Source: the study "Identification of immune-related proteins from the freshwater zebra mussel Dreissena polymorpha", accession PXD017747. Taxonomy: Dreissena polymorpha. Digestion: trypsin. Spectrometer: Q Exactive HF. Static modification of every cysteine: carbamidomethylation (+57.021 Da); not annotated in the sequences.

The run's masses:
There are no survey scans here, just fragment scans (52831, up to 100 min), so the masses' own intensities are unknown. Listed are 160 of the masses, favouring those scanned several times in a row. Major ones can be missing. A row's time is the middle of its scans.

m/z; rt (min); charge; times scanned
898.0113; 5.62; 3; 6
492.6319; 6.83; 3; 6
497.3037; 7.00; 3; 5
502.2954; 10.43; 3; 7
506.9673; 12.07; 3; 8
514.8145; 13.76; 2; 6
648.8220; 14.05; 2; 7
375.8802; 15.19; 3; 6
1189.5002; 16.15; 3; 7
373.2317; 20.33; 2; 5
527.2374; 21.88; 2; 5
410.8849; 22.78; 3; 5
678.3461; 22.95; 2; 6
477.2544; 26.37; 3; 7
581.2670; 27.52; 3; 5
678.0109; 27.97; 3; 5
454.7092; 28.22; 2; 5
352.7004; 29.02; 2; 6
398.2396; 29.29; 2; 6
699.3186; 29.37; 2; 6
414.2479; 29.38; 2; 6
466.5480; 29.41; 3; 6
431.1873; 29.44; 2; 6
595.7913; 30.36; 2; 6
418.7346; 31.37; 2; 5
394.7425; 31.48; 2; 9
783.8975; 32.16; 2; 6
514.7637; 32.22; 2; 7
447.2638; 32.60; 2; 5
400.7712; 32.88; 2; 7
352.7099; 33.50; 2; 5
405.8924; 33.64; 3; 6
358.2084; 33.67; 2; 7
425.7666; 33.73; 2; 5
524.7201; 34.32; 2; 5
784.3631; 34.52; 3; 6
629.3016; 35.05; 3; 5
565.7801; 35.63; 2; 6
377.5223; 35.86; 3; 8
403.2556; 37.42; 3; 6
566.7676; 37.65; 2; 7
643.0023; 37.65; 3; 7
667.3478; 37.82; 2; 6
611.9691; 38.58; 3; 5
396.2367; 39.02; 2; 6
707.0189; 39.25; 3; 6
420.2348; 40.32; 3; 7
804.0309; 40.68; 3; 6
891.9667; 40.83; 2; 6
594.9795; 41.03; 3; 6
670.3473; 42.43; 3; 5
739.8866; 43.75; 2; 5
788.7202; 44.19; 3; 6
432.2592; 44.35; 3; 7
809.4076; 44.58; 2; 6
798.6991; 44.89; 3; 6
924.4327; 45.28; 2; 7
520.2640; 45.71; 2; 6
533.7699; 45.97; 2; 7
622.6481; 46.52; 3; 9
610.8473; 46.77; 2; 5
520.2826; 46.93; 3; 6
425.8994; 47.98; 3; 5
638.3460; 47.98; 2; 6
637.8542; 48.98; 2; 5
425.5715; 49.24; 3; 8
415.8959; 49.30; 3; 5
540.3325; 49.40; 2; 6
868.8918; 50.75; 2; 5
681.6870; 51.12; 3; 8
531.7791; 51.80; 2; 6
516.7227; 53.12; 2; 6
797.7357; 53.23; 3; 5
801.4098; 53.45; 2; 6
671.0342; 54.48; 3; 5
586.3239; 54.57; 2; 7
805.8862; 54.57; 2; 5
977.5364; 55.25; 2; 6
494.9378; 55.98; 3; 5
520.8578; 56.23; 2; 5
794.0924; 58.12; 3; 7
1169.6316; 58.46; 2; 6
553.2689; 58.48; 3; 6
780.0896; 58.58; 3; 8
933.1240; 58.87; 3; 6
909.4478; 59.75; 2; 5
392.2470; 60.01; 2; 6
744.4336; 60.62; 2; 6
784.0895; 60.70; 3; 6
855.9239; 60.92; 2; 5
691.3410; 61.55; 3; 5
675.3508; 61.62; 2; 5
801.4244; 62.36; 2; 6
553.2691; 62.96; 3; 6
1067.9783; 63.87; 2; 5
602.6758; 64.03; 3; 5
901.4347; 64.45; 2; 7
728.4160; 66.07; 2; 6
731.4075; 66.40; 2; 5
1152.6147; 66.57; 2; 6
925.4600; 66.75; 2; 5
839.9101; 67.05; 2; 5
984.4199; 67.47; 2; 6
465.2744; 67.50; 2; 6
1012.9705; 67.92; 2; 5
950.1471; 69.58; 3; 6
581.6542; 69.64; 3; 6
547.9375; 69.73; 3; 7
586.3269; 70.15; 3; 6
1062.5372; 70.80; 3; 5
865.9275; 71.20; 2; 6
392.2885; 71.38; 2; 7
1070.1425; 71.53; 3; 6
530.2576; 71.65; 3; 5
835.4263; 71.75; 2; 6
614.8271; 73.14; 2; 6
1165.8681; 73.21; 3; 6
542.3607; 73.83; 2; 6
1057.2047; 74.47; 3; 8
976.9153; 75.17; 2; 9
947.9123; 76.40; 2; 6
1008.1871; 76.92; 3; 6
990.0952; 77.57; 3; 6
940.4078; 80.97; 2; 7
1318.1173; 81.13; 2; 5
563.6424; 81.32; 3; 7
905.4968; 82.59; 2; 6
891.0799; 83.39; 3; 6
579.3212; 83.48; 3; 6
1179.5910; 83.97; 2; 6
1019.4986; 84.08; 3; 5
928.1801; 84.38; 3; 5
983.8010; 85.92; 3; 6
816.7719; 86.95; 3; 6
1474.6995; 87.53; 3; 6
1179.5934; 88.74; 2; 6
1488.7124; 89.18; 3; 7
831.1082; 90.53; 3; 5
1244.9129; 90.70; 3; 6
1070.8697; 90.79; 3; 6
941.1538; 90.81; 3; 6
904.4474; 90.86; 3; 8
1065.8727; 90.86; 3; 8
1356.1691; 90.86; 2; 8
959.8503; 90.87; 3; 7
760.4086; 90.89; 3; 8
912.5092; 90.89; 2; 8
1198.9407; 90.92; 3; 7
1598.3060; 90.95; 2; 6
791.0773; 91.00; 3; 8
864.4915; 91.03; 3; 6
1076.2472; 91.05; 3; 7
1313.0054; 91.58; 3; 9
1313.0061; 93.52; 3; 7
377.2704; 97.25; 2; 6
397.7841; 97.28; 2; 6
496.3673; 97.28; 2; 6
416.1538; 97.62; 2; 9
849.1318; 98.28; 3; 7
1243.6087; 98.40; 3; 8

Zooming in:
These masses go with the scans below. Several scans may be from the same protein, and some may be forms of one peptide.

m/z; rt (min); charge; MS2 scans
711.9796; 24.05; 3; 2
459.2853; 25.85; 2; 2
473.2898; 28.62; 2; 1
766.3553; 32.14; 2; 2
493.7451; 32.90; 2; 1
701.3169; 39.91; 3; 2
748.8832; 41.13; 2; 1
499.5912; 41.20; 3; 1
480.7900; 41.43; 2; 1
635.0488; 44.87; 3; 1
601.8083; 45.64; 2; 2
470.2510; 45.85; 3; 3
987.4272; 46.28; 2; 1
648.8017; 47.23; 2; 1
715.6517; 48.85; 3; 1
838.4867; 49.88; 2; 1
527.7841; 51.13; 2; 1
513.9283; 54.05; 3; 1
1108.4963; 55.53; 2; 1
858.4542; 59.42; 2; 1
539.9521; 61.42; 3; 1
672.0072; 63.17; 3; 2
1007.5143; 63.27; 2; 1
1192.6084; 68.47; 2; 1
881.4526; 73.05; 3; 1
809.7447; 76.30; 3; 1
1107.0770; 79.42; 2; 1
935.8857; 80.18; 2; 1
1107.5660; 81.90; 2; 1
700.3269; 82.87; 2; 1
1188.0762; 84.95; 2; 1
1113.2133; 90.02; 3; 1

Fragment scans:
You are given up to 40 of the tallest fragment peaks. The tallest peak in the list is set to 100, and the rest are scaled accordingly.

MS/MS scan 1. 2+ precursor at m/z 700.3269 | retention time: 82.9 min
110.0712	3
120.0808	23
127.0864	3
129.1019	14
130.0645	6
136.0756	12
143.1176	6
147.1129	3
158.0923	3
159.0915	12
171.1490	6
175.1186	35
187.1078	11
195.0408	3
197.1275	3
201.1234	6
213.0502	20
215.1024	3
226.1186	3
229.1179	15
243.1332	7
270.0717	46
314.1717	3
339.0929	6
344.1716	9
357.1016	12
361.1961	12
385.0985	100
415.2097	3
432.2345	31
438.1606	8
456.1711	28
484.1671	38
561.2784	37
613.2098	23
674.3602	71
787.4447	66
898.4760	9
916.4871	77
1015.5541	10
Marked peaks: {"175.1186": "y1", "361.1961": "y2", "432.2345": "y3", "561.2784": "y4", "674.3602": "y5", "787.4447": "y6", "916.4871": "y7", "1015.5541": "y8", "213.0502": "b2", "270.0717": "b3", "385.0985": "b4", "484.1671": "b5", "613.2098": "b6", "158.0923": "y1-NH3", "344.1716": "y2-NH3", "415.2097": "y3-NH3", "898.4760": "y7-H2O", "195.0408": "b2-H2O", "357.1016": "a4", "456.1711": "a5", "187.1078": "internal DV-CO", "201.1234": "internal VE-CO", "215.1024": "internal DV", "229.1179": "internal VE", "243.1332": "internal EI", "314.1717": "internal IEA", "159.0915": "imm W"}
Best candidate: DN[-17.0265]GDVEIIEAWR - more likely than not

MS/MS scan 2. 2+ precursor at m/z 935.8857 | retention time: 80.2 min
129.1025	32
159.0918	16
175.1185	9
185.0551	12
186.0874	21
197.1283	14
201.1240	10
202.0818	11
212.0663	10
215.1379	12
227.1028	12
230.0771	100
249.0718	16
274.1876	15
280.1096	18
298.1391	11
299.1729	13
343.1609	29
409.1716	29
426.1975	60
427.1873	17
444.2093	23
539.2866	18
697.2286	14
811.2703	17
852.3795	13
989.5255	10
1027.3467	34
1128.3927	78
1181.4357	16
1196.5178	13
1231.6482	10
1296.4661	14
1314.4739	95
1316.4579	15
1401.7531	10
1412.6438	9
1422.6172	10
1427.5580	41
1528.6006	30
Marked peaks: {"249.0718": "y2", "1027.3467": "y9", "1128.3927": "y10", "1314.4739": "y11", "1427.5580": "y12", "1528.6006": "y13", "230.0771": "b2", "343.1609": "b3", "444.2093": "b4", "1196.5178": "b10", "1422.6172": "b12", "1296.4661": "y11-H2O", "212.0663": "b2-H2O", "426.1975": "b4-H2O", "427.1873": "b4-NH3", "539.2866": "b5-H2O", "202.0818": "a2", "197.1283": "internal LT-H2O", "215.1379": "internal LT", "227.1028": "internal PE", "298.1391": "internal PEA", "159.0918": "imm W"}
Best candidate: DNLTLWTSENPEAEDD plus a sodium ion in place of a proton (+21.982 Da), site not determined - highly likely

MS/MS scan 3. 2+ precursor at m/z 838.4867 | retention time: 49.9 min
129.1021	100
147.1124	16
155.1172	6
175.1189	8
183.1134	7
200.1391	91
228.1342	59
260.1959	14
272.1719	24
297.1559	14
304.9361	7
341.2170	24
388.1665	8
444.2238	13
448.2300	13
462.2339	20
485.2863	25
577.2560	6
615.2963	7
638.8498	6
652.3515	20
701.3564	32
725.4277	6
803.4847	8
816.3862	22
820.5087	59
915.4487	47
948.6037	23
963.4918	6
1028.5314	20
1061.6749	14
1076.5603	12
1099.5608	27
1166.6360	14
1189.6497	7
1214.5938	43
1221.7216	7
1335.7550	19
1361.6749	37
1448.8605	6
Marked peaks: {"147.1124": "y1", "260.1959": "y2", "820.5087": "y7", "948.6037": "y8", "1061.6749": "y9", "1221.7216": "y10", "1335.7550": "y11", "1448.8605": "y12", "228.1342": "b2", "341.2170": "b3", "615.2963": "b5", "1166.6360": "b10", "652.3515": "b11^2+", "129.1021": "y1-H2O", "803.4847": "y7-NH3", "200.1391": "a2", "388.1665": "internal LNC", "448.2300": "internal PVNH"}
Best candidate: NILNCIKPVNHIIK - almost certain

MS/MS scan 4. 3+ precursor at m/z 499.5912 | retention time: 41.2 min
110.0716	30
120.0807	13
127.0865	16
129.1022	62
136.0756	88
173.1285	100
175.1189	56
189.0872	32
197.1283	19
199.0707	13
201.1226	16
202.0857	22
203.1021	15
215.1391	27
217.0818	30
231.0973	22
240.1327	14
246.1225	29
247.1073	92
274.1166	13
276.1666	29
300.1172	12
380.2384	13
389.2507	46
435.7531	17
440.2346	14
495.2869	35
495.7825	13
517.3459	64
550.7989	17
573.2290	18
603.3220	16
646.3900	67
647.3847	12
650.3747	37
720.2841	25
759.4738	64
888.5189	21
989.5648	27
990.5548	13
Marked peaks: {"175.1189": "y1", "276.1666": "y2", "389.2507": "y3", "517.3459": "y4", "646.3900": "y5", "759.4738": "y6", "380.2384": "y6^2+", "888.5189": "y7", "989.5648": "y8", "495.2869": "y8^2+", "603.3220": "y10^2+", "435.7531": "y7-H2O^2+", "550.7989": "y9-H2O^2+", "274.1166": "b2-H2O", "720.2841": "b6-H2O", "189.0872": "internal SE-CO", "197.1283": "internal IT-H2O", "199.0707": "internal SE-H2O", "203.1021": "internal ET-CO", "215.1391": "internal IT", "217.0818": "internal SE", "231.0973": "internal ET", "136.0756": "imm Y"}
Best candidate: QYSETELEKITR - almost certain

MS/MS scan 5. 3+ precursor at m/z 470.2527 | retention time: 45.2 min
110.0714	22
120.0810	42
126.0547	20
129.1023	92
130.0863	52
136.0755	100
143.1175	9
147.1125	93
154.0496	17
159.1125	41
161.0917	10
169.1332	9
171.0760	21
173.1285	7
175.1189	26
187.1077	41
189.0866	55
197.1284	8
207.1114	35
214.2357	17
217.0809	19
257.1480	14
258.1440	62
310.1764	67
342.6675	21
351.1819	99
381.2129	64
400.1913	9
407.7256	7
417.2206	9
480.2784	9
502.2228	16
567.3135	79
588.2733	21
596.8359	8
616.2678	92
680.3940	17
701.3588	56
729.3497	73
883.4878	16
Marked peaks: {"147.1125": "y1", "310.1764": "y2", "381.2129": "y3", "480.2784": "y4", "567.3135": "y5", "680.3940": "y6", "596.8359": "y10^2+", "217.0809": "b2", "502.2228": "b4", "616.2678": "b5", "729.3497": "b6", "129.1023": "y1-H2O", "130.0863": "y1-NH3", "189.0866": "a2", "588.2733": "a5", "701.3588": "a6", "159.1125": "internal SV-CO", "187.1077": "internal SV", "258.1440": "internal SVA", "400.1913": "internal ERN", "136.0755": "imm Y"}
Best candidate: SEERNLLSVAYK - almost certain

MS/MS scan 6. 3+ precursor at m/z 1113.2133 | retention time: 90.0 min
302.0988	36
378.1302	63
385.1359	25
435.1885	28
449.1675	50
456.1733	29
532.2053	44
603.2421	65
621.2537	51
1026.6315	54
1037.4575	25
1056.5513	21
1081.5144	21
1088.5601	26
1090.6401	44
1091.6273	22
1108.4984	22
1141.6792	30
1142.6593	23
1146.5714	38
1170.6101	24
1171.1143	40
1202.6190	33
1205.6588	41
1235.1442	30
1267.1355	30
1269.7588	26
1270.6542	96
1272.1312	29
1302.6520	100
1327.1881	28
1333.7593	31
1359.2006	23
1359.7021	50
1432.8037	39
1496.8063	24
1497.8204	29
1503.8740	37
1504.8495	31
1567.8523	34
Marked peaks: {"1090.6401": "y9", "1205.6588": "y10", "1333.7593": "y11", "1496.8063": "y12", "1567.8523": "y13", "1088.5601": "y18^2+", "1202.6190": "y20^2+", "1267.1355": "y21^2+", "1302.6520": "y22^2+", "1359.2006": "y23^2+", "435.1885": "b4", "621.2537": "b6", "1026.6315": "y9-CH4SO", "1269.7588": "y11-CH4SO", "1170.6101": "y20-CH4SO^2+", "1235.1442": "y21-CH4SO^2+", "1270.6542": "y22-CH4SO^2+", "532.2053": "b5-H2O", "603.2421": "b6-H2O", "302.0988": "internal DDA", "378.1302": "internal FDD", "449.1675": "internal AFDD", "1171.1143": "y20-CH4SO^2+ iso1", "1359.7021": "y23^2+ iso1", "1497.8204": "y12 iso1"}
Best candidate: TAFDDAIAELDNLDEHAYKDSTLIM[+15.9949]QLLR - highly likely

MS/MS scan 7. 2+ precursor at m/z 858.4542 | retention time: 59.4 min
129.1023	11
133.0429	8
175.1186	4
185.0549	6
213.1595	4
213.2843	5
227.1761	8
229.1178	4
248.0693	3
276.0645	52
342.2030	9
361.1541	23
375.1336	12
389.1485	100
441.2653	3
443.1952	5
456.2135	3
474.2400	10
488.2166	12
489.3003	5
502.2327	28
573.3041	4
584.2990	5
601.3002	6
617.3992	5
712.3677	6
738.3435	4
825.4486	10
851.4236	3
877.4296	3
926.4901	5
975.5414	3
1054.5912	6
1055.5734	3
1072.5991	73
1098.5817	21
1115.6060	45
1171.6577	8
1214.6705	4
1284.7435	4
Marked peaks: none made
Best candidate: unidentified

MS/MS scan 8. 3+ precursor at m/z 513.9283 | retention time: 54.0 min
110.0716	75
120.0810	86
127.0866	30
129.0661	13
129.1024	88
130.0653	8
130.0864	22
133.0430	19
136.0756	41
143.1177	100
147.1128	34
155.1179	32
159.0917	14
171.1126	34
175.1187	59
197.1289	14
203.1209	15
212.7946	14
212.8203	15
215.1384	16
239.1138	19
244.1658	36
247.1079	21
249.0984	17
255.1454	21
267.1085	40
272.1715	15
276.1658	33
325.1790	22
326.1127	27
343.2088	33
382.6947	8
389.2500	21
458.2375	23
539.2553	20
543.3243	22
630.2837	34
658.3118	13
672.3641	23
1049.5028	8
Marked peaks: {"175.1187": "y1", "276.1658": "y2", "389.2500": "y3", "543.3243": "y4-NH3", "272.1715": "y4-NH3^2+", "672.3641": "y5-NH3", "136.0756": "imm Y"}
Best candidate: QYSETELEK[+43.0058]ITR - about even

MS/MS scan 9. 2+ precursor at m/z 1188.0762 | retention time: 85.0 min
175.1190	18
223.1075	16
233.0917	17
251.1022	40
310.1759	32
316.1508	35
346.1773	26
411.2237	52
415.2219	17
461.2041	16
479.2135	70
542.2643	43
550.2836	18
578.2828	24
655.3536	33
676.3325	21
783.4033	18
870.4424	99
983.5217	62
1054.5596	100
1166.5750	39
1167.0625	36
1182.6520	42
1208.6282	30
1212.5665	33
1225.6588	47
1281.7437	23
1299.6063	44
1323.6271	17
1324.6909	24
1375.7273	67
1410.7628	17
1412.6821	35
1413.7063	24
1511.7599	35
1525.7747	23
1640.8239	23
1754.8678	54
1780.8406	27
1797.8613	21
Marked peaks: none made
Best candidate: unassigned

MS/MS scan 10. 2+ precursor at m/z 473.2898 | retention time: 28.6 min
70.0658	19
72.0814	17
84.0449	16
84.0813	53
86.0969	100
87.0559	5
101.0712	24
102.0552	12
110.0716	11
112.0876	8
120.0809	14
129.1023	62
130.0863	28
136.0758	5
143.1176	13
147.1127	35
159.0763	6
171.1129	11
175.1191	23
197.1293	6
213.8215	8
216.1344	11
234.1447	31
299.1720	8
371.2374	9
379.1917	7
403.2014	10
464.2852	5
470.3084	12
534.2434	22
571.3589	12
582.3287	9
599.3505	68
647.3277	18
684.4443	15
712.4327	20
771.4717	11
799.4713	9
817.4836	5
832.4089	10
Marked peaks: {"147.1127": "y1", "234.1447": "y2", "371.2374": "b3", "470.3084": "b4", "599.3505": "b5", "712.4327": "b6", "799.4713": "b7", "129.1023": "y1-H2O", "130.0863": "y1-NH3", "216.1344": "y2-H2O", "582.3287": "b5-NH3", "571.3589": "a5", "684.4443": "a6", "771.4717": "a7", "464.2852": "precursor-H2O^2+", "72.0814": "imm V", "84.0449": "imm E-H2O", "84.0813": "imm K-NH3", "86.0969": "imm L/I", "102.0552": "imm E", "112.0876": "imm R-NH3"}
Best candidate: RLTVELSK - almost certain

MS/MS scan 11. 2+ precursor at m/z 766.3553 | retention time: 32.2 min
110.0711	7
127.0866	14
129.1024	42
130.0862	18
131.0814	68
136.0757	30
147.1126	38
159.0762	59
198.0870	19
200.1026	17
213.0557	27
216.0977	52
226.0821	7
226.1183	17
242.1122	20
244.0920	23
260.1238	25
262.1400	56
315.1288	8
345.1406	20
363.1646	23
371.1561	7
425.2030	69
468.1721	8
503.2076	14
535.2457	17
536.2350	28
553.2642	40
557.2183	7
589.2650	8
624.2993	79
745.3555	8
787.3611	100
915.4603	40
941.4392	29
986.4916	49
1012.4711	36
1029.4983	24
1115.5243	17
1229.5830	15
Marked peaks: none made
Best candidate: none found

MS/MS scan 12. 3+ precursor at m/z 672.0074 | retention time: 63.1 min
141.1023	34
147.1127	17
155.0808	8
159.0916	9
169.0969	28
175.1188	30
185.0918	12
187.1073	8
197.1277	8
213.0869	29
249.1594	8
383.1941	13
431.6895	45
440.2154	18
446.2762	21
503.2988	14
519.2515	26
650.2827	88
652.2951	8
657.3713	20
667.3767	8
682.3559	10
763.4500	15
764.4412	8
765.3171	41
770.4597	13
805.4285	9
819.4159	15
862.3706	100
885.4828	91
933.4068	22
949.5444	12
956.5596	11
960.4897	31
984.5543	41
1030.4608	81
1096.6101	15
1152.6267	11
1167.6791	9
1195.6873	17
Marked peaks: {"175.1188": "y1", "519.2515": "y5", "765.3171": "y7", "862.3706": "y8", "431.6895": "y8^2+", "933.4068": "y9", "1030.4608": "y10", "446.2762": "b4", "503.2988": "b5", "657.3713": "b7", "770.4597": "b8", "885.4828": "b9", "984.5543": "b10", "169.0969": "b2-NH3", "956.5596": "a10", "155.0808": "internal GP", "185.0918": "internal PD-CO", "197.1277": "internal VP", "213.0869": "internal PD", "383.1941": "internal PGID"}
Best candidate: KGFIGPGIDVPAPDMGTGER - almost certain
Likely interfering peptide: APIRPDIVSFVHFEMKK, charge 3, m/z 672.04; its peaks: y1 147.1127, y5 682.3559, b7 763.4500, y6 819.4159, b9 949.5444, b10 1096.6101, b11 1195.6873

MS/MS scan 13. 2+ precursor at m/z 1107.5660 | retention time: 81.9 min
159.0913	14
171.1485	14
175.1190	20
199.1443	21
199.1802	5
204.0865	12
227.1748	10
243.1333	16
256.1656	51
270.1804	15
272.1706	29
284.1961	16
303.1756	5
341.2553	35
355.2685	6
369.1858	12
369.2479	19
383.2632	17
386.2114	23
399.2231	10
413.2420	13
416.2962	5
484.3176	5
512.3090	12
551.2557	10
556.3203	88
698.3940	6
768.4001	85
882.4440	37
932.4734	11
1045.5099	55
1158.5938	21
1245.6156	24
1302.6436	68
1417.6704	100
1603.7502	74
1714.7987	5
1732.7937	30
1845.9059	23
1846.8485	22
Marked peaks: {"175.1190": "y1", "272.1706": "y2", "386.2114": "y3", "556.3203": "y5", "768.4001": "y7", "882.4440": "y8", "1045.5099": "y9", "1158.5938": "y10", "1245.6156": "y11", "1302.6436": "y12", "1417.6704": "y13", "1603.7502": "y14", "1732.7937": "y15", "199.1443": "b2", "256.1656": "b3", "369.2479": "b4", "369.1858": "y3-NH3", "171.1485": "a2", "341.2553": "a4", "199.1802": "internal IL-CO", "227.1748": "internal IL", "243.1333": "internal LE", "270.1804": "internal VGI", "284.1961": "internal GIL", "383.2632": "internal VGIL", "413.2420": "internal GILE", "159.0913": "imm W"}
Best candidate: VVGILEWN[+0.9840]GSIYNPDGINPR - almost certain

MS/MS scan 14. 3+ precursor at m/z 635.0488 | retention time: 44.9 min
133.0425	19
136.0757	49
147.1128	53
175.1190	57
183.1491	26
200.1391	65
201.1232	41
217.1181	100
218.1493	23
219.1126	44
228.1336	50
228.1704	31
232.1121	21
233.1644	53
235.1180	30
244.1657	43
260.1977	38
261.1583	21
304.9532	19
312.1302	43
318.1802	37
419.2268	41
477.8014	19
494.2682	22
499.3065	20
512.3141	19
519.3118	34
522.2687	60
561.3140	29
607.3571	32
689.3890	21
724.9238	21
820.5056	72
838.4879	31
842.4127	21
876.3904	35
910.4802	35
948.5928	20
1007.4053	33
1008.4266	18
Compared with scan 3, the neutral mass is about 227.17 Da heavier. The peaks in common include that scan's y1, y2, y7 and y8.
Marked peaks: {"147.1128": "y1", "260.1977": "y2", "820.5056": "y7", "948.5928": "y8", "724.9238": "y12^2+", "838.4879": "y14^2+", "228.1704": "b2", "607.3571": "y5-NH3", "561.3140": "internal PVNHI", "133.0425": "imm C(cam)"}
Best candidate: VKNILNCIKPVNHIIK - highly likely

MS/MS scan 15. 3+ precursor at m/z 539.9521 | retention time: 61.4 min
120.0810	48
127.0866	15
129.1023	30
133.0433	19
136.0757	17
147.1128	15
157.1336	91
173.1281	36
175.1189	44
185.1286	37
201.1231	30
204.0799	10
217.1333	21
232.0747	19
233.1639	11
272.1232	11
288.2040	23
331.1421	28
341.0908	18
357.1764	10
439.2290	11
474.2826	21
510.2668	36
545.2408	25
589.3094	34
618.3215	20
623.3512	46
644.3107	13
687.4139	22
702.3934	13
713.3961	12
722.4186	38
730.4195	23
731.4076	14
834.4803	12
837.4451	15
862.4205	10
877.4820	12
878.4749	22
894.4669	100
Marked peaks: {"147.1128": "y1", "730.4195": "y8", "877.4820": "y9", "232.0747": "b2", "331.1421": "b3", "545.2408": "b5", "644.3107": "b6", "129.1023": "y1-H2O", "713.3961": "y8-NH3", "133.0433": "a1", "204.0799": "a2", "120.0810": "imm F"}
Best candidate: CAVVDVPFGGAK[+43.0058]AGVK - less likely

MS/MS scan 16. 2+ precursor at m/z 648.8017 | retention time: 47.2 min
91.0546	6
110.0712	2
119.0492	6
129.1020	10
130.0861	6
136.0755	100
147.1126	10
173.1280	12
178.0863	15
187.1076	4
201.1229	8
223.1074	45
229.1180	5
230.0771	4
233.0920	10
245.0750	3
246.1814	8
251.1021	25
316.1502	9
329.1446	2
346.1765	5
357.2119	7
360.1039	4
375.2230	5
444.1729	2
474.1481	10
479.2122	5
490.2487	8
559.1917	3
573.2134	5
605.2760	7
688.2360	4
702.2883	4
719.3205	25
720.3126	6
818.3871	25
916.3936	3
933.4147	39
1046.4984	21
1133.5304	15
Marked peaks: {"147.1126": "y1", "246.1814": "y2", "375.2230": "y3", "490.2487": "y4", "605.2760": "y5", "719.3205": "y6", "818.3871": "y7", "933.4147": "y8", "1046.4984": "y9", "1133.5304": "y10", "251.1021": "b2", "479.2122": "b4", "129.1020": "y1-H2O", "130.0861": "y1-NH3", "357.2119": "y3-H2O", "702.2883": "y6-NH3", "916.3936": "y8-NH3", "233.0920": "b2-H2O", "346.1765": "b3-H2O", "223.1074": "a2", "173.1280": "internal SL-CO", "201.1229": "internal SL", "229.1180": "internal LD", "230.0771": "internal ND", "245.0750": "internal DE", "316.1502": "internal SLD", "329.1446": "internal DVN", "360.1039": "internal DDE", "444.1729": "internal DVND", "474.1481": "internal NDDE", "136.0755": "imm Y"}
Best candidate: YSLDVNDDEVK - almost certain

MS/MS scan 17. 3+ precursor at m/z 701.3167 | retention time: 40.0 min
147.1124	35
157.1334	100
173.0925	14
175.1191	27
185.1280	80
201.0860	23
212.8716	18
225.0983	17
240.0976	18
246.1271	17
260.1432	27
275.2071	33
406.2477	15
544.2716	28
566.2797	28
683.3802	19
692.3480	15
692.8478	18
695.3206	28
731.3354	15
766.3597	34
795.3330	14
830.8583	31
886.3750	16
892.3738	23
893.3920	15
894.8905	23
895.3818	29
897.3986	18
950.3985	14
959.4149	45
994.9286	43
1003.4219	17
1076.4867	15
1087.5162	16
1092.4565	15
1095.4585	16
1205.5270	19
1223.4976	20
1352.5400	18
Marked peaks: {"147.1124": "y1", "275.2071": "y2", "406.2477": "y3", "566.2797": "y4", "695.3206": "y5", "766.3597": "y6", "897.3986": "y7", "795.3330": "y12^2+", "830.8583": "y13^2+", "894.8905": "y14^2+", "959.4149": "y15^2+", "994.9286": "y16^2+", "185.1280": "b2", "886.3750": "y14-NH3^2+", "950.3985": "y15-H2O^2+", "157.1334": "a2", "173.0925": "internal AE-CO", "201.0860": "internal AE", "260.1432": "internal MK"}
Best candidate: LAEQAERYDEMAECMKK - almost certain

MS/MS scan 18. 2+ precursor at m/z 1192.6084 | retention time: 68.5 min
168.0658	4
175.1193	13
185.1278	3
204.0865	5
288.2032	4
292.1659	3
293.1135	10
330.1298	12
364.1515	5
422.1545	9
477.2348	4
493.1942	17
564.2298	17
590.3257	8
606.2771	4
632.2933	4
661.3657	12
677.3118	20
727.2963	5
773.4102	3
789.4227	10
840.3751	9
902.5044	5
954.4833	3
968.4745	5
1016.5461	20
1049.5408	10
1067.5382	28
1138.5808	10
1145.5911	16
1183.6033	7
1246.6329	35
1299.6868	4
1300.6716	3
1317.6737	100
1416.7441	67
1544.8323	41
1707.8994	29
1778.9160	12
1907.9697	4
Marked peaks: {"175.1193": "y1", "288.2032": "y2", "590.3257": "y5", "661.3657": "y6", "789.4227": "y7", "902.5044": "y8", "1016.5461": "y9", "1145.5911": "y10", "1246.6329": "y11", "1317.6737": "y12", "1416.7441": "y13", "1544.8323": "y14", "1707.8994": "y15", "1778.9160": "y16", "1907.9697": "y17", "954.4833": "y17^2+", "185.1278": "b2", "477.2348": "b4", "606.2771": "b5", "677.3118": "b6", "840.3751": "b7", "968.4745": "b8", "1067.5382": "b9", "1138.5808": "b10", "1049.5408": "b9-H2O", "1183.6033": "precursor-H2O^2+", "292.1659": "internal YK", "293.1135": "internal YE", "330.1298": "internal EEA", "364.1515": "internal AYE", "422.1545": "internal YEE", "493.1942": "internal AYEE"}
Best candidate: IAYEEAYKVATENLQATNSIR - almost certain

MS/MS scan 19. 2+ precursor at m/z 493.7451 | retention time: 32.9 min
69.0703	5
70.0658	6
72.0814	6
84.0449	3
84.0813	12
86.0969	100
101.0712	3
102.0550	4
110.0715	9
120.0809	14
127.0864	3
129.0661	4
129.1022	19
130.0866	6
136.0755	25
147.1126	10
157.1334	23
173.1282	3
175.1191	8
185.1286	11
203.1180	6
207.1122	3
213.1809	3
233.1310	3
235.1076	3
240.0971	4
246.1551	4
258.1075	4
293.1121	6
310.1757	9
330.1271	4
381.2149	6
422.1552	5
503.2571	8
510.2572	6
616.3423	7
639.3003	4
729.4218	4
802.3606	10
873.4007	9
Marked peaks: {"147.1126": "y1", "310.1757": "y2", "381.2149": "y3", "510.2572": "y4", "639.3003": "y5", "802.3606": "y6", "873.4007": "y7", "185.1286": "b2", "129.1022": "y1-H2O", "130.0866": "y1-NH3", "157.1334": "a2", "207.1122": "internal AY-CO", "235.1076": "internal AY", "293.1121": "internal YE", "422.1552": "internal YEE", "84.0449": "imm E-H2O", "84.0813": "imm K-NH3", "86.0969": "imm L/I", "102.0550": "imm E", "136.0755": "imm Y"}
Best candidate: IAYEEAYK - almost certain

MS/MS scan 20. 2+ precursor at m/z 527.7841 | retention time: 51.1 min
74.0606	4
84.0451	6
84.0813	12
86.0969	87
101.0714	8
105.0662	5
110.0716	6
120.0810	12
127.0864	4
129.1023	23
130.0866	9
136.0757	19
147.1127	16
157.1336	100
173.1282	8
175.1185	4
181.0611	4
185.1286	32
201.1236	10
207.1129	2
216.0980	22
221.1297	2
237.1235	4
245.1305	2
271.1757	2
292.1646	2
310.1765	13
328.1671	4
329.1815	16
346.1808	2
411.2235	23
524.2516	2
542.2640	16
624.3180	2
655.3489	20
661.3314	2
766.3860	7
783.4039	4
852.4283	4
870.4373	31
Marked peaks: {"147.1127": "y1", "310.1765": "y2", "411.2235": "y3", "542.2640": "y4", "655.3489": "y5", "783.4039": "y6", "870.4373": "y7", "185.1286": "b2", "129.1023": "y1-H2O", "130.0866": "y1-NH3", "292.1646": "y2-H2O", "524.2516": "y4-H2O", "766.3860": "y6-NH3", "852.4283": "y7-H2O", "157.1336": "a2", "173.1282": "internal LS-CO", "201.1236": "internal LS", "216.0980": "internal SQ", "245.1305": "internal LM", "328.1671": "internal LMT-H2O", "329.1815": "internal LSQ", "346.1808": "internal LMT", "74.0606": "imm T", "84.0451": "imm Q-NH3", "84.0813": "imm K-NH3", "86.0969": "imm L/I", "101.0714": "imm Q", "136.0757": "imm Y"}
Best candidate: ALSQLMTYK - almost certain

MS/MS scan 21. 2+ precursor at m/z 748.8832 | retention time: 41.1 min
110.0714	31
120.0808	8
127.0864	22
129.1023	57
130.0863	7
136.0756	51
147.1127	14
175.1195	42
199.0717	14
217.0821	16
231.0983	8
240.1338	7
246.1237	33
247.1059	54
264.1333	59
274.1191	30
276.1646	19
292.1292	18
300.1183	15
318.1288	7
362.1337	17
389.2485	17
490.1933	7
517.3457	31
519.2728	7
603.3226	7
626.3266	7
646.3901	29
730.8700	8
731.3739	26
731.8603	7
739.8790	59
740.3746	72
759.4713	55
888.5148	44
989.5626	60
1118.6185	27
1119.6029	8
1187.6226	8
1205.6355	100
Same neutral mass as scan 4, at another charge and at about the same time. Recurring here: scan 4's y2, y3, y4, y5, y6, y7, y8 and y10^2+.
Marked peaks: {"175.1195": "y1", "276.1646": "y2", "389.2485": "y3", "517.3457": "y4", "646.3901": "y5", "759.4713": "y6", "888.5148": "y7", "989.5626": "y8", "1205.6355": "y10", "603.3226": "y10^2+", "292.1292": "b2", "1187.6226": "y10-H2O", "274.1191": "b2-H2O", "362.1337": "b3-NH3", "490.1933": "b4-H2O", "264.1333": "a2", "739.8790": "precursor-H2O^2+", "740.3746": "precursor-NH3^2+", "199.0717": "internal SE-H2O", "217.0821": "internal SE", "231.0983": "internal ET", "300.1183": "internal SET-H2O", "318.1288": "internal SET", "136.0756": "imm Y"}
Best candidate: QYSETELEKITR - almost certain

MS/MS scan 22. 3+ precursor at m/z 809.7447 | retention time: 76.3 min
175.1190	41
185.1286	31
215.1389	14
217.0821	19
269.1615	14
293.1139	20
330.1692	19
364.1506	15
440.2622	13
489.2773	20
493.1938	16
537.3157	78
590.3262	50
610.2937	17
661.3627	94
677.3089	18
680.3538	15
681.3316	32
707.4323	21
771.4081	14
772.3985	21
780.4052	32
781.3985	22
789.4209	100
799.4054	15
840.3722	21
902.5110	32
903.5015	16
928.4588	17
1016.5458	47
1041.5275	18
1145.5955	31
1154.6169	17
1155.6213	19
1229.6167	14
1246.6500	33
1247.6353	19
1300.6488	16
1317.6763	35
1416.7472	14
Marked peaks: none made
Best candidate: unknown

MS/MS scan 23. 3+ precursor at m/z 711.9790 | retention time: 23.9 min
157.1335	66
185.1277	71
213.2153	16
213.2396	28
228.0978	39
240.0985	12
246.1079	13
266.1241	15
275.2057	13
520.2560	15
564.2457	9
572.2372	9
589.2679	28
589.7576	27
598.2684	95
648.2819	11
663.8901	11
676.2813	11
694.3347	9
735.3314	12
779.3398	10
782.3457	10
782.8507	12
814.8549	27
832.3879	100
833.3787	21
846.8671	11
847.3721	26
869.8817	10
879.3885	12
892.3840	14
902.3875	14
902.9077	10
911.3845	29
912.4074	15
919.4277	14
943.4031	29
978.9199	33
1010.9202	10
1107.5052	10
Relative to scan 17, this peptide measures about 31.99 Da heavier. Shared peaks include scan 17's b2 and y2. Moved by the same mass, divided by the ion's charge: scan 17's y13^2+ to 846.8671, y16^2+ to 1010.9202.
Marked peaks: {"275.2057": "y2", "782.3457": "y6", "846.8671": "y13^2+", "1010.9202": "y16^2+", "185.1277": "b2", "911.3845": "y7-H2O", "814.8549": "y13-CH4SO^2+", "978.9199": "y16-CH4SO^2+", "157.1335": "a2"}
Best candidate: LAEQAERYDEM[+15.9949]AECM[+15.9949]KK - highly likely

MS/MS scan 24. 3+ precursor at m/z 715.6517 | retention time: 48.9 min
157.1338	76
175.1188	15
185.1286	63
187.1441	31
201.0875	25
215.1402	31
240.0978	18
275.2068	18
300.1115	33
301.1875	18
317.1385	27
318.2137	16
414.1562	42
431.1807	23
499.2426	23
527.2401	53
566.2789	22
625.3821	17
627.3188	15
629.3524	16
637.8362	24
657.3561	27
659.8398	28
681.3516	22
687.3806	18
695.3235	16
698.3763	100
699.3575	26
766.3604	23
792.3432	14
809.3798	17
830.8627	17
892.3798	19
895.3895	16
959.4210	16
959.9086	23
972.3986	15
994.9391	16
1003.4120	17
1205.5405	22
Marked peaks: none made
Best candidate: unknown

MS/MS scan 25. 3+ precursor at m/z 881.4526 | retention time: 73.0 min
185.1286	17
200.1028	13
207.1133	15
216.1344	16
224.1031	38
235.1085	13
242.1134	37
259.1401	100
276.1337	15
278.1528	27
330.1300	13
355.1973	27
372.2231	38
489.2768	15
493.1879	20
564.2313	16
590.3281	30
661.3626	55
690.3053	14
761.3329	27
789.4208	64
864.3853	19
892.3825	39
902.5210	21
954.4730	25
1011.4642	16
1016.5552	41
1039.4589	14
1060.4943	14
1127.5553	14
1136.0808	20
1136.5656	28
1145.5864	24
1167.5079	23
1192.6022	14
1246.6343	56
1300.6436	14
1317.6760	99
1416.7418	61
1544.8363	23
Relative to scan 18, this peptide measures about 258.13 Da heavier. Shared peaks include that scan's y6, y7, y9, y10, y11, y12, y13 and y14.
Marked peaks: {"489.2768": "y4", "590.3281": "y5", "661.3626": "y6", "789.4208": "y7", "1016.5552": "y9", "1145.5864": "y10", "1246.6343": "y11", "1317.6760": "y12", "1416.7418": "y13", "1544.8363": "y14", "1136.0808": "y20^2+", "1192.6022": "y21^2+", "259.1401": "b2", "372.2231": "b3", "1300.6436": "y12-NH3", "1127.5553": "y20-NH3^2+", "242.1134": "b2-NH3", "355.1973": "b3-NH3", "185.1286": "internal IA", "200.1028": "internal QA", "207.1133": "internal AY-CO", "235.1085": "internal AY", "330.1300": "internal EEA"}
Best candidate: SK[+43.0058]IAYEEAYKVATENLQATNSIR - highly likely

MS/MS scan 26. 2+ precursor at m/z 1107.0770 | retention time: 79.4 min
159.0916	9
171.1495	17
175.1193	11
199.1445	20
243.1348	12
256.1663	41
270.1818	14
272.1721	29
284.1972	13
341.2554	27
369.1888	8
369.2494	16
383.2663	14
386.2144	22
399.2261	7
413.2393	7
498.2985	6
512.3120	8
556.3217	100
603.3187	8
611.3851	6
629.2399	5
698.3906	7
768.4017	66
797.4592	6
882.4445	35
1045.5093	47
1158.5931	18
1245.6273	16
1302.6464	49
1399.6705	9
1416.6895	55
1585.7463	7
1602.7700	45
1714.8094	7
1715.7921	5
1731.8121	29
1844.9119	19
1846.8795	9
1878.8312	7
Compared with scan 13, the neutral mass is about 0.98 Da lighter. Shared peaks include that scan's y3, y5, y7, y8, y9, y10, y11 and y12. Moved by the same mass: scan 13's y13 to 1416.6895, y14 to 1602.7700, y15 to 1731.8121.
Marked peaks: {"175.1193": "y1", "272.1721": "y2", "386.2144": "y3", "556.3217": "y5", "768.4017": "y7", "882.4445": "y8", "1045.5093": "y9", "1158.5931": "y10", "1245.6273": "y11", "1302.6464": "y12", "1416.6895": "y13", "1602.7700": "y14", "1731.8121": "y15", "1844.9119": "y16", "199.1445": "b2", "256.1663": "b3", "369.2494": "b4", "797.4592": "b7", "369.1888": "y3-NH3", "1399.6705": "y13-NH3", "1585.7463": "y14-NH3", "171.1495": "a2", "341.2554": "a4", "243.1348": "internal LE", "270.1818": "internal VGI", "284.1972": "internal GIL", "383.2663": "internal VGIL", "413.2393": "internal GILE", "159.0916": "imm W"}
Best candidate: VVGILEWNGSIYNPDGINPR - almost certain

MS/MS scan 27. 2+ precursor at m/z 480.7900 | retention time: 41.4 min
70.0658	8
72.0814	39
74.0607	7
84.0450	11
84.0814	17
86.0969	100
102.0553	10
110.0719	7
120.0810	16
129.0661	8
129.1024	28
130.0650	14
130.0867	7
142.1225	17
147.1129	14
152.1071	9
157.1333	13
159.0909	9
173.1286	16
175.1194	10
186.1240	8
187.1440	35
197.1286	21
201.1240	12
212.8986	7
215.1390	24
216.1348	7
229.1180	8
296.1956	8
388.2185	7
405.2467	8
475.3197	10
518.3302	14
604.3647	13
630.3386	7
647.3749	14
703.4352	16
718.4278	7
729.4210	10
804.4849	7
Marked peaks: {"147.1129": "y1", "405.2467": "y3", "518.3302": "y4", "647.3749": "y5", "215.1390": "b2", "129.1024": "y1-H2O", "130.0867": "y1-NH3", "388.2185": "y3-NH3", "729.4210": "y6-NH3", "197.1286": "b2-H2O", "296.1956": "b3-H2O", "187.1440": "a2", "173.1286": "internal TV-CO", "201.1240": "internal TV", "229.1180": "internal VE", "72.0814": "imm V", "74.0607": "imm T", "84.0450": "imm E-H2O", "84.0814": "imm K-NH3", "86.0969": "imm L/I", "102.0553": "imm E"}
Best candidate: LTVELSK[+43.0058]K - highly likely

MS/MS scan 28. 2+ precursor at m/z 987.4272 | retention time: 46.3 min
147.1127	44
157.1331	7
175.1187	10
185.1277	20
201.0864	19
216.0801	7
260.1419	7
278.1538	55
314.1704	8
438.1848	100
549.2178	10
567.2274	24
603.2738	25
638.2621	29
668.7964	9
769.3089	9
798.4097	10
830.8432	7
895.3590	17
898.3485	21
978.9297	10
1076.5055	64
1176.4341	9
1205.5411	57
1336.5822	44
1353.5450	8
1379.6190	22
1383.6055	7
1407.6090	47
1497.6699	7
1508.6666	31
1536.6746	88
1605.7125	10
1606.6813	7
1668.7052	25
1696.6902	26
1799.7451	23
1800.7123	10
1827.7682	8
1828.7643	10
Compared with scan 17, the neutral mass is about 128.09 Da lighter. Shared peaks include that scan's b2 and y1. Moved by the same mass: that scan's y3 to 278.1538 (y2 here), y4 to 438.1848 (y3 here), y5 to 567.2274 (y4 here), y6 to 638.2621 (y5 here), y7 to 769.3089 (y6 here).
Marked peaks: {"147.1127": "y1", "278.1538": "y2", "438.1848": "y3", "567.2274": "y4", "638.2621": "y5", "769.3089": "y6", "898.3485": "y7", "1176.4341": "y9", "830.8432": "y13^2+", "895.3590": "y14^2+", "185.1277": "b2", "314.1704": "b3", "798.4097": "b7", "1076.5055": "b9", "1205.5411": "b10", "603.2738": "b10^2+", "1336.5822": "b11", "668.7964": "b11^2+", "1407.6090": "b12", "1536.6746": "b13", "1696.6902": "b14", "260.1419": "y2-H2O", "549.2178": "y4-H2O", "157.1331": "a2", "1379.6190": "a12", "1508.6666": "a13", "1668.7052": "a14", "201.0864": "internal AE"}
Best candidate: LAEQAERYDEMAECMK - almost certain

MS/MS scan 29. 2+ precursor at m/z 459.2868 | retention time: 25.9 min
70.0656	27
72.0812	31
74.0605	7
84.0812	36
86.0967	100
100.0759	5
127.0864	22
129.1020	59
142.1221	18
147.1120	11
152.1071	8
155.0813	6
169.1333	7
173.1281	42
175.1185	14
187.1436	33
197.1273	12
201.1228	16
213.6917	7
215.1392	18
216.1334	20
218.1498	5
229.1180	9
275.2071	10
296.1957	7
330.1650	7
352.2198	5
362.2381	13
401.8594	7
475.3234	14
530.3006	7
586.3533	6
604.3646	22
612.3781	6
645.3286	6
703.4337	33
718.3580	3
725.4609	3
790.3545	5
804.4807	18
Against scan 27, the neutral mass is about 43.01 Da lighter. The peaks in common include that scan's b2 and y1. Moved by the same mass: that scan's y3 to 362.2381, y4 to 475.3234, y5 to 604.3646.
Marked peaks: {"147.1120": "y1", "275.2071": "y2", "362.2381": "y3", "475.3234": "y4", "604.3646": "y5", "703.4337": "y6", "352.2198": "y6^2+", "804.4807": "y7", "215.1392": "b2", "129.1020": "y1-H2O", "586.3533": "y5-H2O", "197.1273": "b2-H2O", "296.1957": "b3-H2O", "187.1436": "a2", "173.1281": "internal TV-CO", "201.1228": "internal TV", "216.1334": "internal SK", "229.1180": "internal VE", "330.1650": "internal TVE", "72.0812": "imm V", "74.0605": "imm T", "84.0812": "imm K-NH3", "86.0967": "imm L/I"}
Best candidate: LTVELSKK - almost certain

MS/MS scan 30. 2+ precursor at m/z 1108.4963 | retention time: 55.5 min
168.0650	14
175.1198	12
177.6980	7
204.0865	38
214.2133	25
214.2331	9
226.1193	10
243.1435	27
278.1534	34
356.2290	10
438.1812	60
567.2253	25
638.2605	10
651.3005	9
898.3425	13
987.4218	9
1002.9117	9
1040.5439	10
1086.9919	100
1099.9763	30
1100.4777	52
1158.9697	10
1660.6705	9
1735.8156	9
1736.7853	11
Compared with scan 28, this peptide measures about 242.14 Da heavier. Recurring here: that scan's y2, y3, y4, y5 and y7. Moved by the same mass: that scan's b7 to 1040.5439 (b9 here).
Marked peaks: {"278.1534": "y2", "438.1812": "y3", "567.2253": "y4", "638.2605": "y5", "898.3425": "y7", "1660.6705": "y13", "987.4218": "y16^2+", "243.1435": "b2", "356.2290": "b3", "1040.5439": "b9", "226.1193": "b2-NH3", "651.3005": "b11-NH3^2+", "1099.9763": "precursor-NH3^2+", "1100.4777": "precursor-NH3^2+ iso1"}
Best candidate: AK[+43.0058]LAEQAERYDEMAECMK - more likely than not or [+43.0058]-AKLAEQAERYDEMAECMK - less likely

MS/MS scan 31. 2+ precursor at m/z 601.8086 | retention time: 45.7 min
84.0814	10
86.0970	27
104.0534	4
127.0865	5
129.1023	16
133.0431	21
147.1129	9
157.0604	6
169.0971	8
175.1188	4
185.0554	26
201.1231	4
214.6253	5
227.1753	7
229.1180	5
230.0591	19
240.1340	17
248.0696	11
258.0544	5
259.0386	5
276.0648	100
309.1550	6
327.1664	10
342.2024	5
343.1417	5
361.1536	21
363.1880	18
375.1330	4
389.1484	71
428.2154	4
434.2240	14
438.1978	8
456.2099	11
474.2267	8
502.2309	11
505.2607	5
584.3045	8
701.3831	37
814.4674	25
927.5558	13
Marked peaks: {"147.1129": "y1", "363.1880": "y3", "434.2240": "y4", "505.2607": "y5", "701.3831": "y7", "814.4674": "y8", "927.5558": "y9", "276.0648": "b2", "389.1484": "b3", "502.2309": "b4", "129.1023": "y1-H2O", "584.3045": "y6-H2O", "258.0544": "b2-H2O", "133.0431": "a1", "248.0696": "a2", "361.1536": "a3", "169.0971": "internal PA", "201.1231": "internal DI-CO", "227.1753": "internal IL", "229.1180": "internal DI", "240.1340": "internal PAA", "327.1664": "internal PAAS", "342.2024": "internal DIL", "456.2099": "internal PAASE", "84.0814": "imm K-NH3", "86.0970": "imm L/I"}
Best candidate: CDILVPAASEK - almost certain

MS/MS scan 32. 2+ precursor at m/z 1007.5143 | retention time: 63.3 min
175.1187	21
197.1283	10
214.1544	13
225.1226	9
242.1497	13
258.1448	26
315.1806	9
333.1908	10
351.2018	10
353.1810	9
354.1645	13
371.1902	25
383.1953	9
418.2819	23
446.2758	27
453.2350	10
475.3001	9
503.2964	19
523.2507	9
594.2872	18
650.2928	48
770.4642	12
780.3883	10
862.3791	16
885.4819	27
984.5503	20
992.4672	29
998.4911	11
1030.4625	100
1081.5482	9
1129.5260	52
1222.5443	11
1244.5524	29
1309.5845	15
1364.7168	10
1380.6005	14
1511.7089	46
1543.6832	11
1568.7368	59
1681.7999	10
The same neutral mass as scan 12, in a different charge state and at about the same time. Shared peaks include that scan's b4, b5, b9, b10, y1, y8 and y10.
Marked peaks: {"175.1187": "y1", "650.2928": "y6", "862.3791": "y8", "1030.4625": "y10", "1129.5260": "y11", "1244.5524": "y12", "1511.7089": "y15", "1568.7368": "y16", "333.1908": "b3", "446.2758": "b4", "503.2964": "b5", "885.4819": "b9", "984.5503": "b10", "1364.7168": "b14", "315.1806": "b3-H2O", "418.2819": "a4", "475.3001": "a5", "998.4911": "precursor-H2O^2+", "197.1283": "internal VP", "383.1953": "internal PGID"}
Best candidate: KGFIGPGIDVPAPDMGTGER - highly likely

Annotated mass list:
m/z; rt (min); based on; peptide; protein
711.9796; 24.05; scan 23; LAEQAERYDEM[+15.9949]AECM[+15.9949]KK; 14-3-3 domain-containing protein (A0A9D4C8W1)
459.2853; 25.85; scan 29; LTVELSKK; glutamate dehydrogenase [NAD(P)(+)] (A0A9D4LPJ0)
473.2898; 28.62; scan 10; RLTVELSK; glutamate dehydrogenase [NAD(P)(+)] (A0A9D4LPJ0)
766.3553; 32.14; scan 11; not assigned; -
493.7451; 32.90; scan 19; IAYEEAYK; 14-3-3 domain-containing protein (A0A9D4C8W1)
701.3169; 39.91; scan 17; LAEQAERYDEMAECMKK; 14-3-3 domain-containing protein (A0A9D4C8W1)
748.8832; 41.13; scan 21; QYSETELEKITR; glutamate dehydrogenase [NAD(P)(+)] (A0A9D4LPJ0)
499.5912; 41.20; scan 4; QYSETELEKITR; glutamate dehydrogenase [NAD(P)(+)] (A0A9D4LPJ0)
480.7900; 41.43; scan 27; LTVELSK[+43.0058]K; glutamate dehydrogenase [NAD(P)(+)] (A0A9D4LPJ0)
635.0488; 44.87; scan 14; VKNILNCIKPVNHIIK; glutamate dehydrogenase [NAD(P)(+)] (A0A9D4LPJ0)
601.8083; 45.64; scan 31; CDILVPAASEK; glutamate dehydrogenase [NAD(P)(+)] (A0A9D4LPJ0)
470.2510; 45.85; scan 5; SEERNLLSVAYK; 14-3-3 domain-containing protein (A0A9D4C8W1)
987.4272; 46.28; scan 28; LAEQAERYDEMAECMK; 14-3-3 domain-containing protein (A0A9D4C8W1)
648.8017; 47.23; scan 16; YSLDVNDDEVK; glutamate dehydrogenase [NAD(P)(+)] (A0A9D4LPJ0)
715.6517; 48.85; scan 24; not assigned; -
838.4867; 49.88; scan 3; NILNCIKPVNHIIK; glutamate dehydrogenase [NAD(P)(+)] (A0A9D4LPJ0)
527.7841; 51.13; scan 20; ALSQLMTYK; glutamate dehydrogenase [NAD(P)(+)] (A0A9D4LPJ0)
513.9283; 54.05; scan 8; QYSETELEK[+43.0058]ITR (only a guess); glutamate dehydrogenase [NAD(P)(+)] (A0A9D4LPJ0), if the peptide is right
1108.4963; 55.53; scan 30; AK[+43.0058]LAEQAERYDEMAECMK (site uncertain); 14-3-3 domain-containing protein (A0A9D4C8W1)
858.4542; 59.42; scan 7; not assigned; -
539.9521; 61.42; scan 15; CAVVDVPFGGAK[+43.0058]AGVK (only a guess); glutamate dehydrogenase [NAD(P)(+)] (A0A9D4LPJ0), if the peptide is right
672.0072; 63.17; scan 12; KGFIGPGIDVPAPDMGTGER; glutamate dehydrogenase [NAD(P)(+)] (A0A9D4LPJ0)
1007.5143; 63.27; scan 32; KGFIGPGIDVPAPDMGTGER; glutamate dehydrogenase [NAD(P)(+)] (A0A9D4LPJ0)
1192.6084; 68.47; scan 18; IAYEEAYKVATENLQATNSIR; 14-3-3 domain-containing protein (A0A9D4C8W1)
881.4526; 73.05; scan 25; SK[+43.0058]IAYEEAYKVATENLQATNSIR; 14-3-3 domain-containing protein (A0A9D4C8W1)
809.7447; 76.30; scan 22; not assigned; -
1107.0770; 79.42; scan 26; VVGILEWNGSIYNPDGINPR; glutamate dehydrogenase [NAD(P)(+)] (A0A9D4LPJ0)
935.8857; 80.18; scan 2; DNLTLWTSENPEAEDD with a sodium ion in place of a proton (+21.982 Da) (unlocalised); 14-3-3 domain-containing protein (A0A9D4C8W1)
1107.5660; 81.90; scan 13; VVGILEWN[+0.9840]GSIYNPDGINPR; glutamate dehydrogenase [NAD(P)(+)] (A0A9D4LPJ0)
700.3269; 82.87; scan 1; DN[-17.0265]GDVEIIEAWR (uncertain); glutamate dehydrogenase [NAD(P)(+)] (A0A9D4LPJ0), if the peptide is right
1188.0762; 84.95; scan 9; not assigned; -
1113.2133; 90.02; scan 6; TAFDDAIAELDNLDEHAYKDSTLIM[+15.9949]QLLR; 14-3-3 domain-containing protein (A0A9D4C8W1)

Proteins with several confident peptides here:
- Scans 2, 5, 6, 17, 18, 19, 23, 25, 28 and 30: 9 peptides of 14-3-3 domain-containing protein (DPMN_062437, A0A9D4C8W1). These scans cover residues 12-30, 40-51, 144-166 and 193-237 of its 237 residues.
- Scans 3, 4, 10, 12, 13, 14, 16, 20, 21, 26, 27, 29, 31 and 32: 10 peptides of glutamate dehydrogenase [NAD(P)(+)] (DPMN_024306, A0A9D4LPJ0). These scans cover residues 87-102, 137-156, 177-216, 312-331 and 361-371 of its 543 residues. Scans 1, 8 and 15 may belong here too.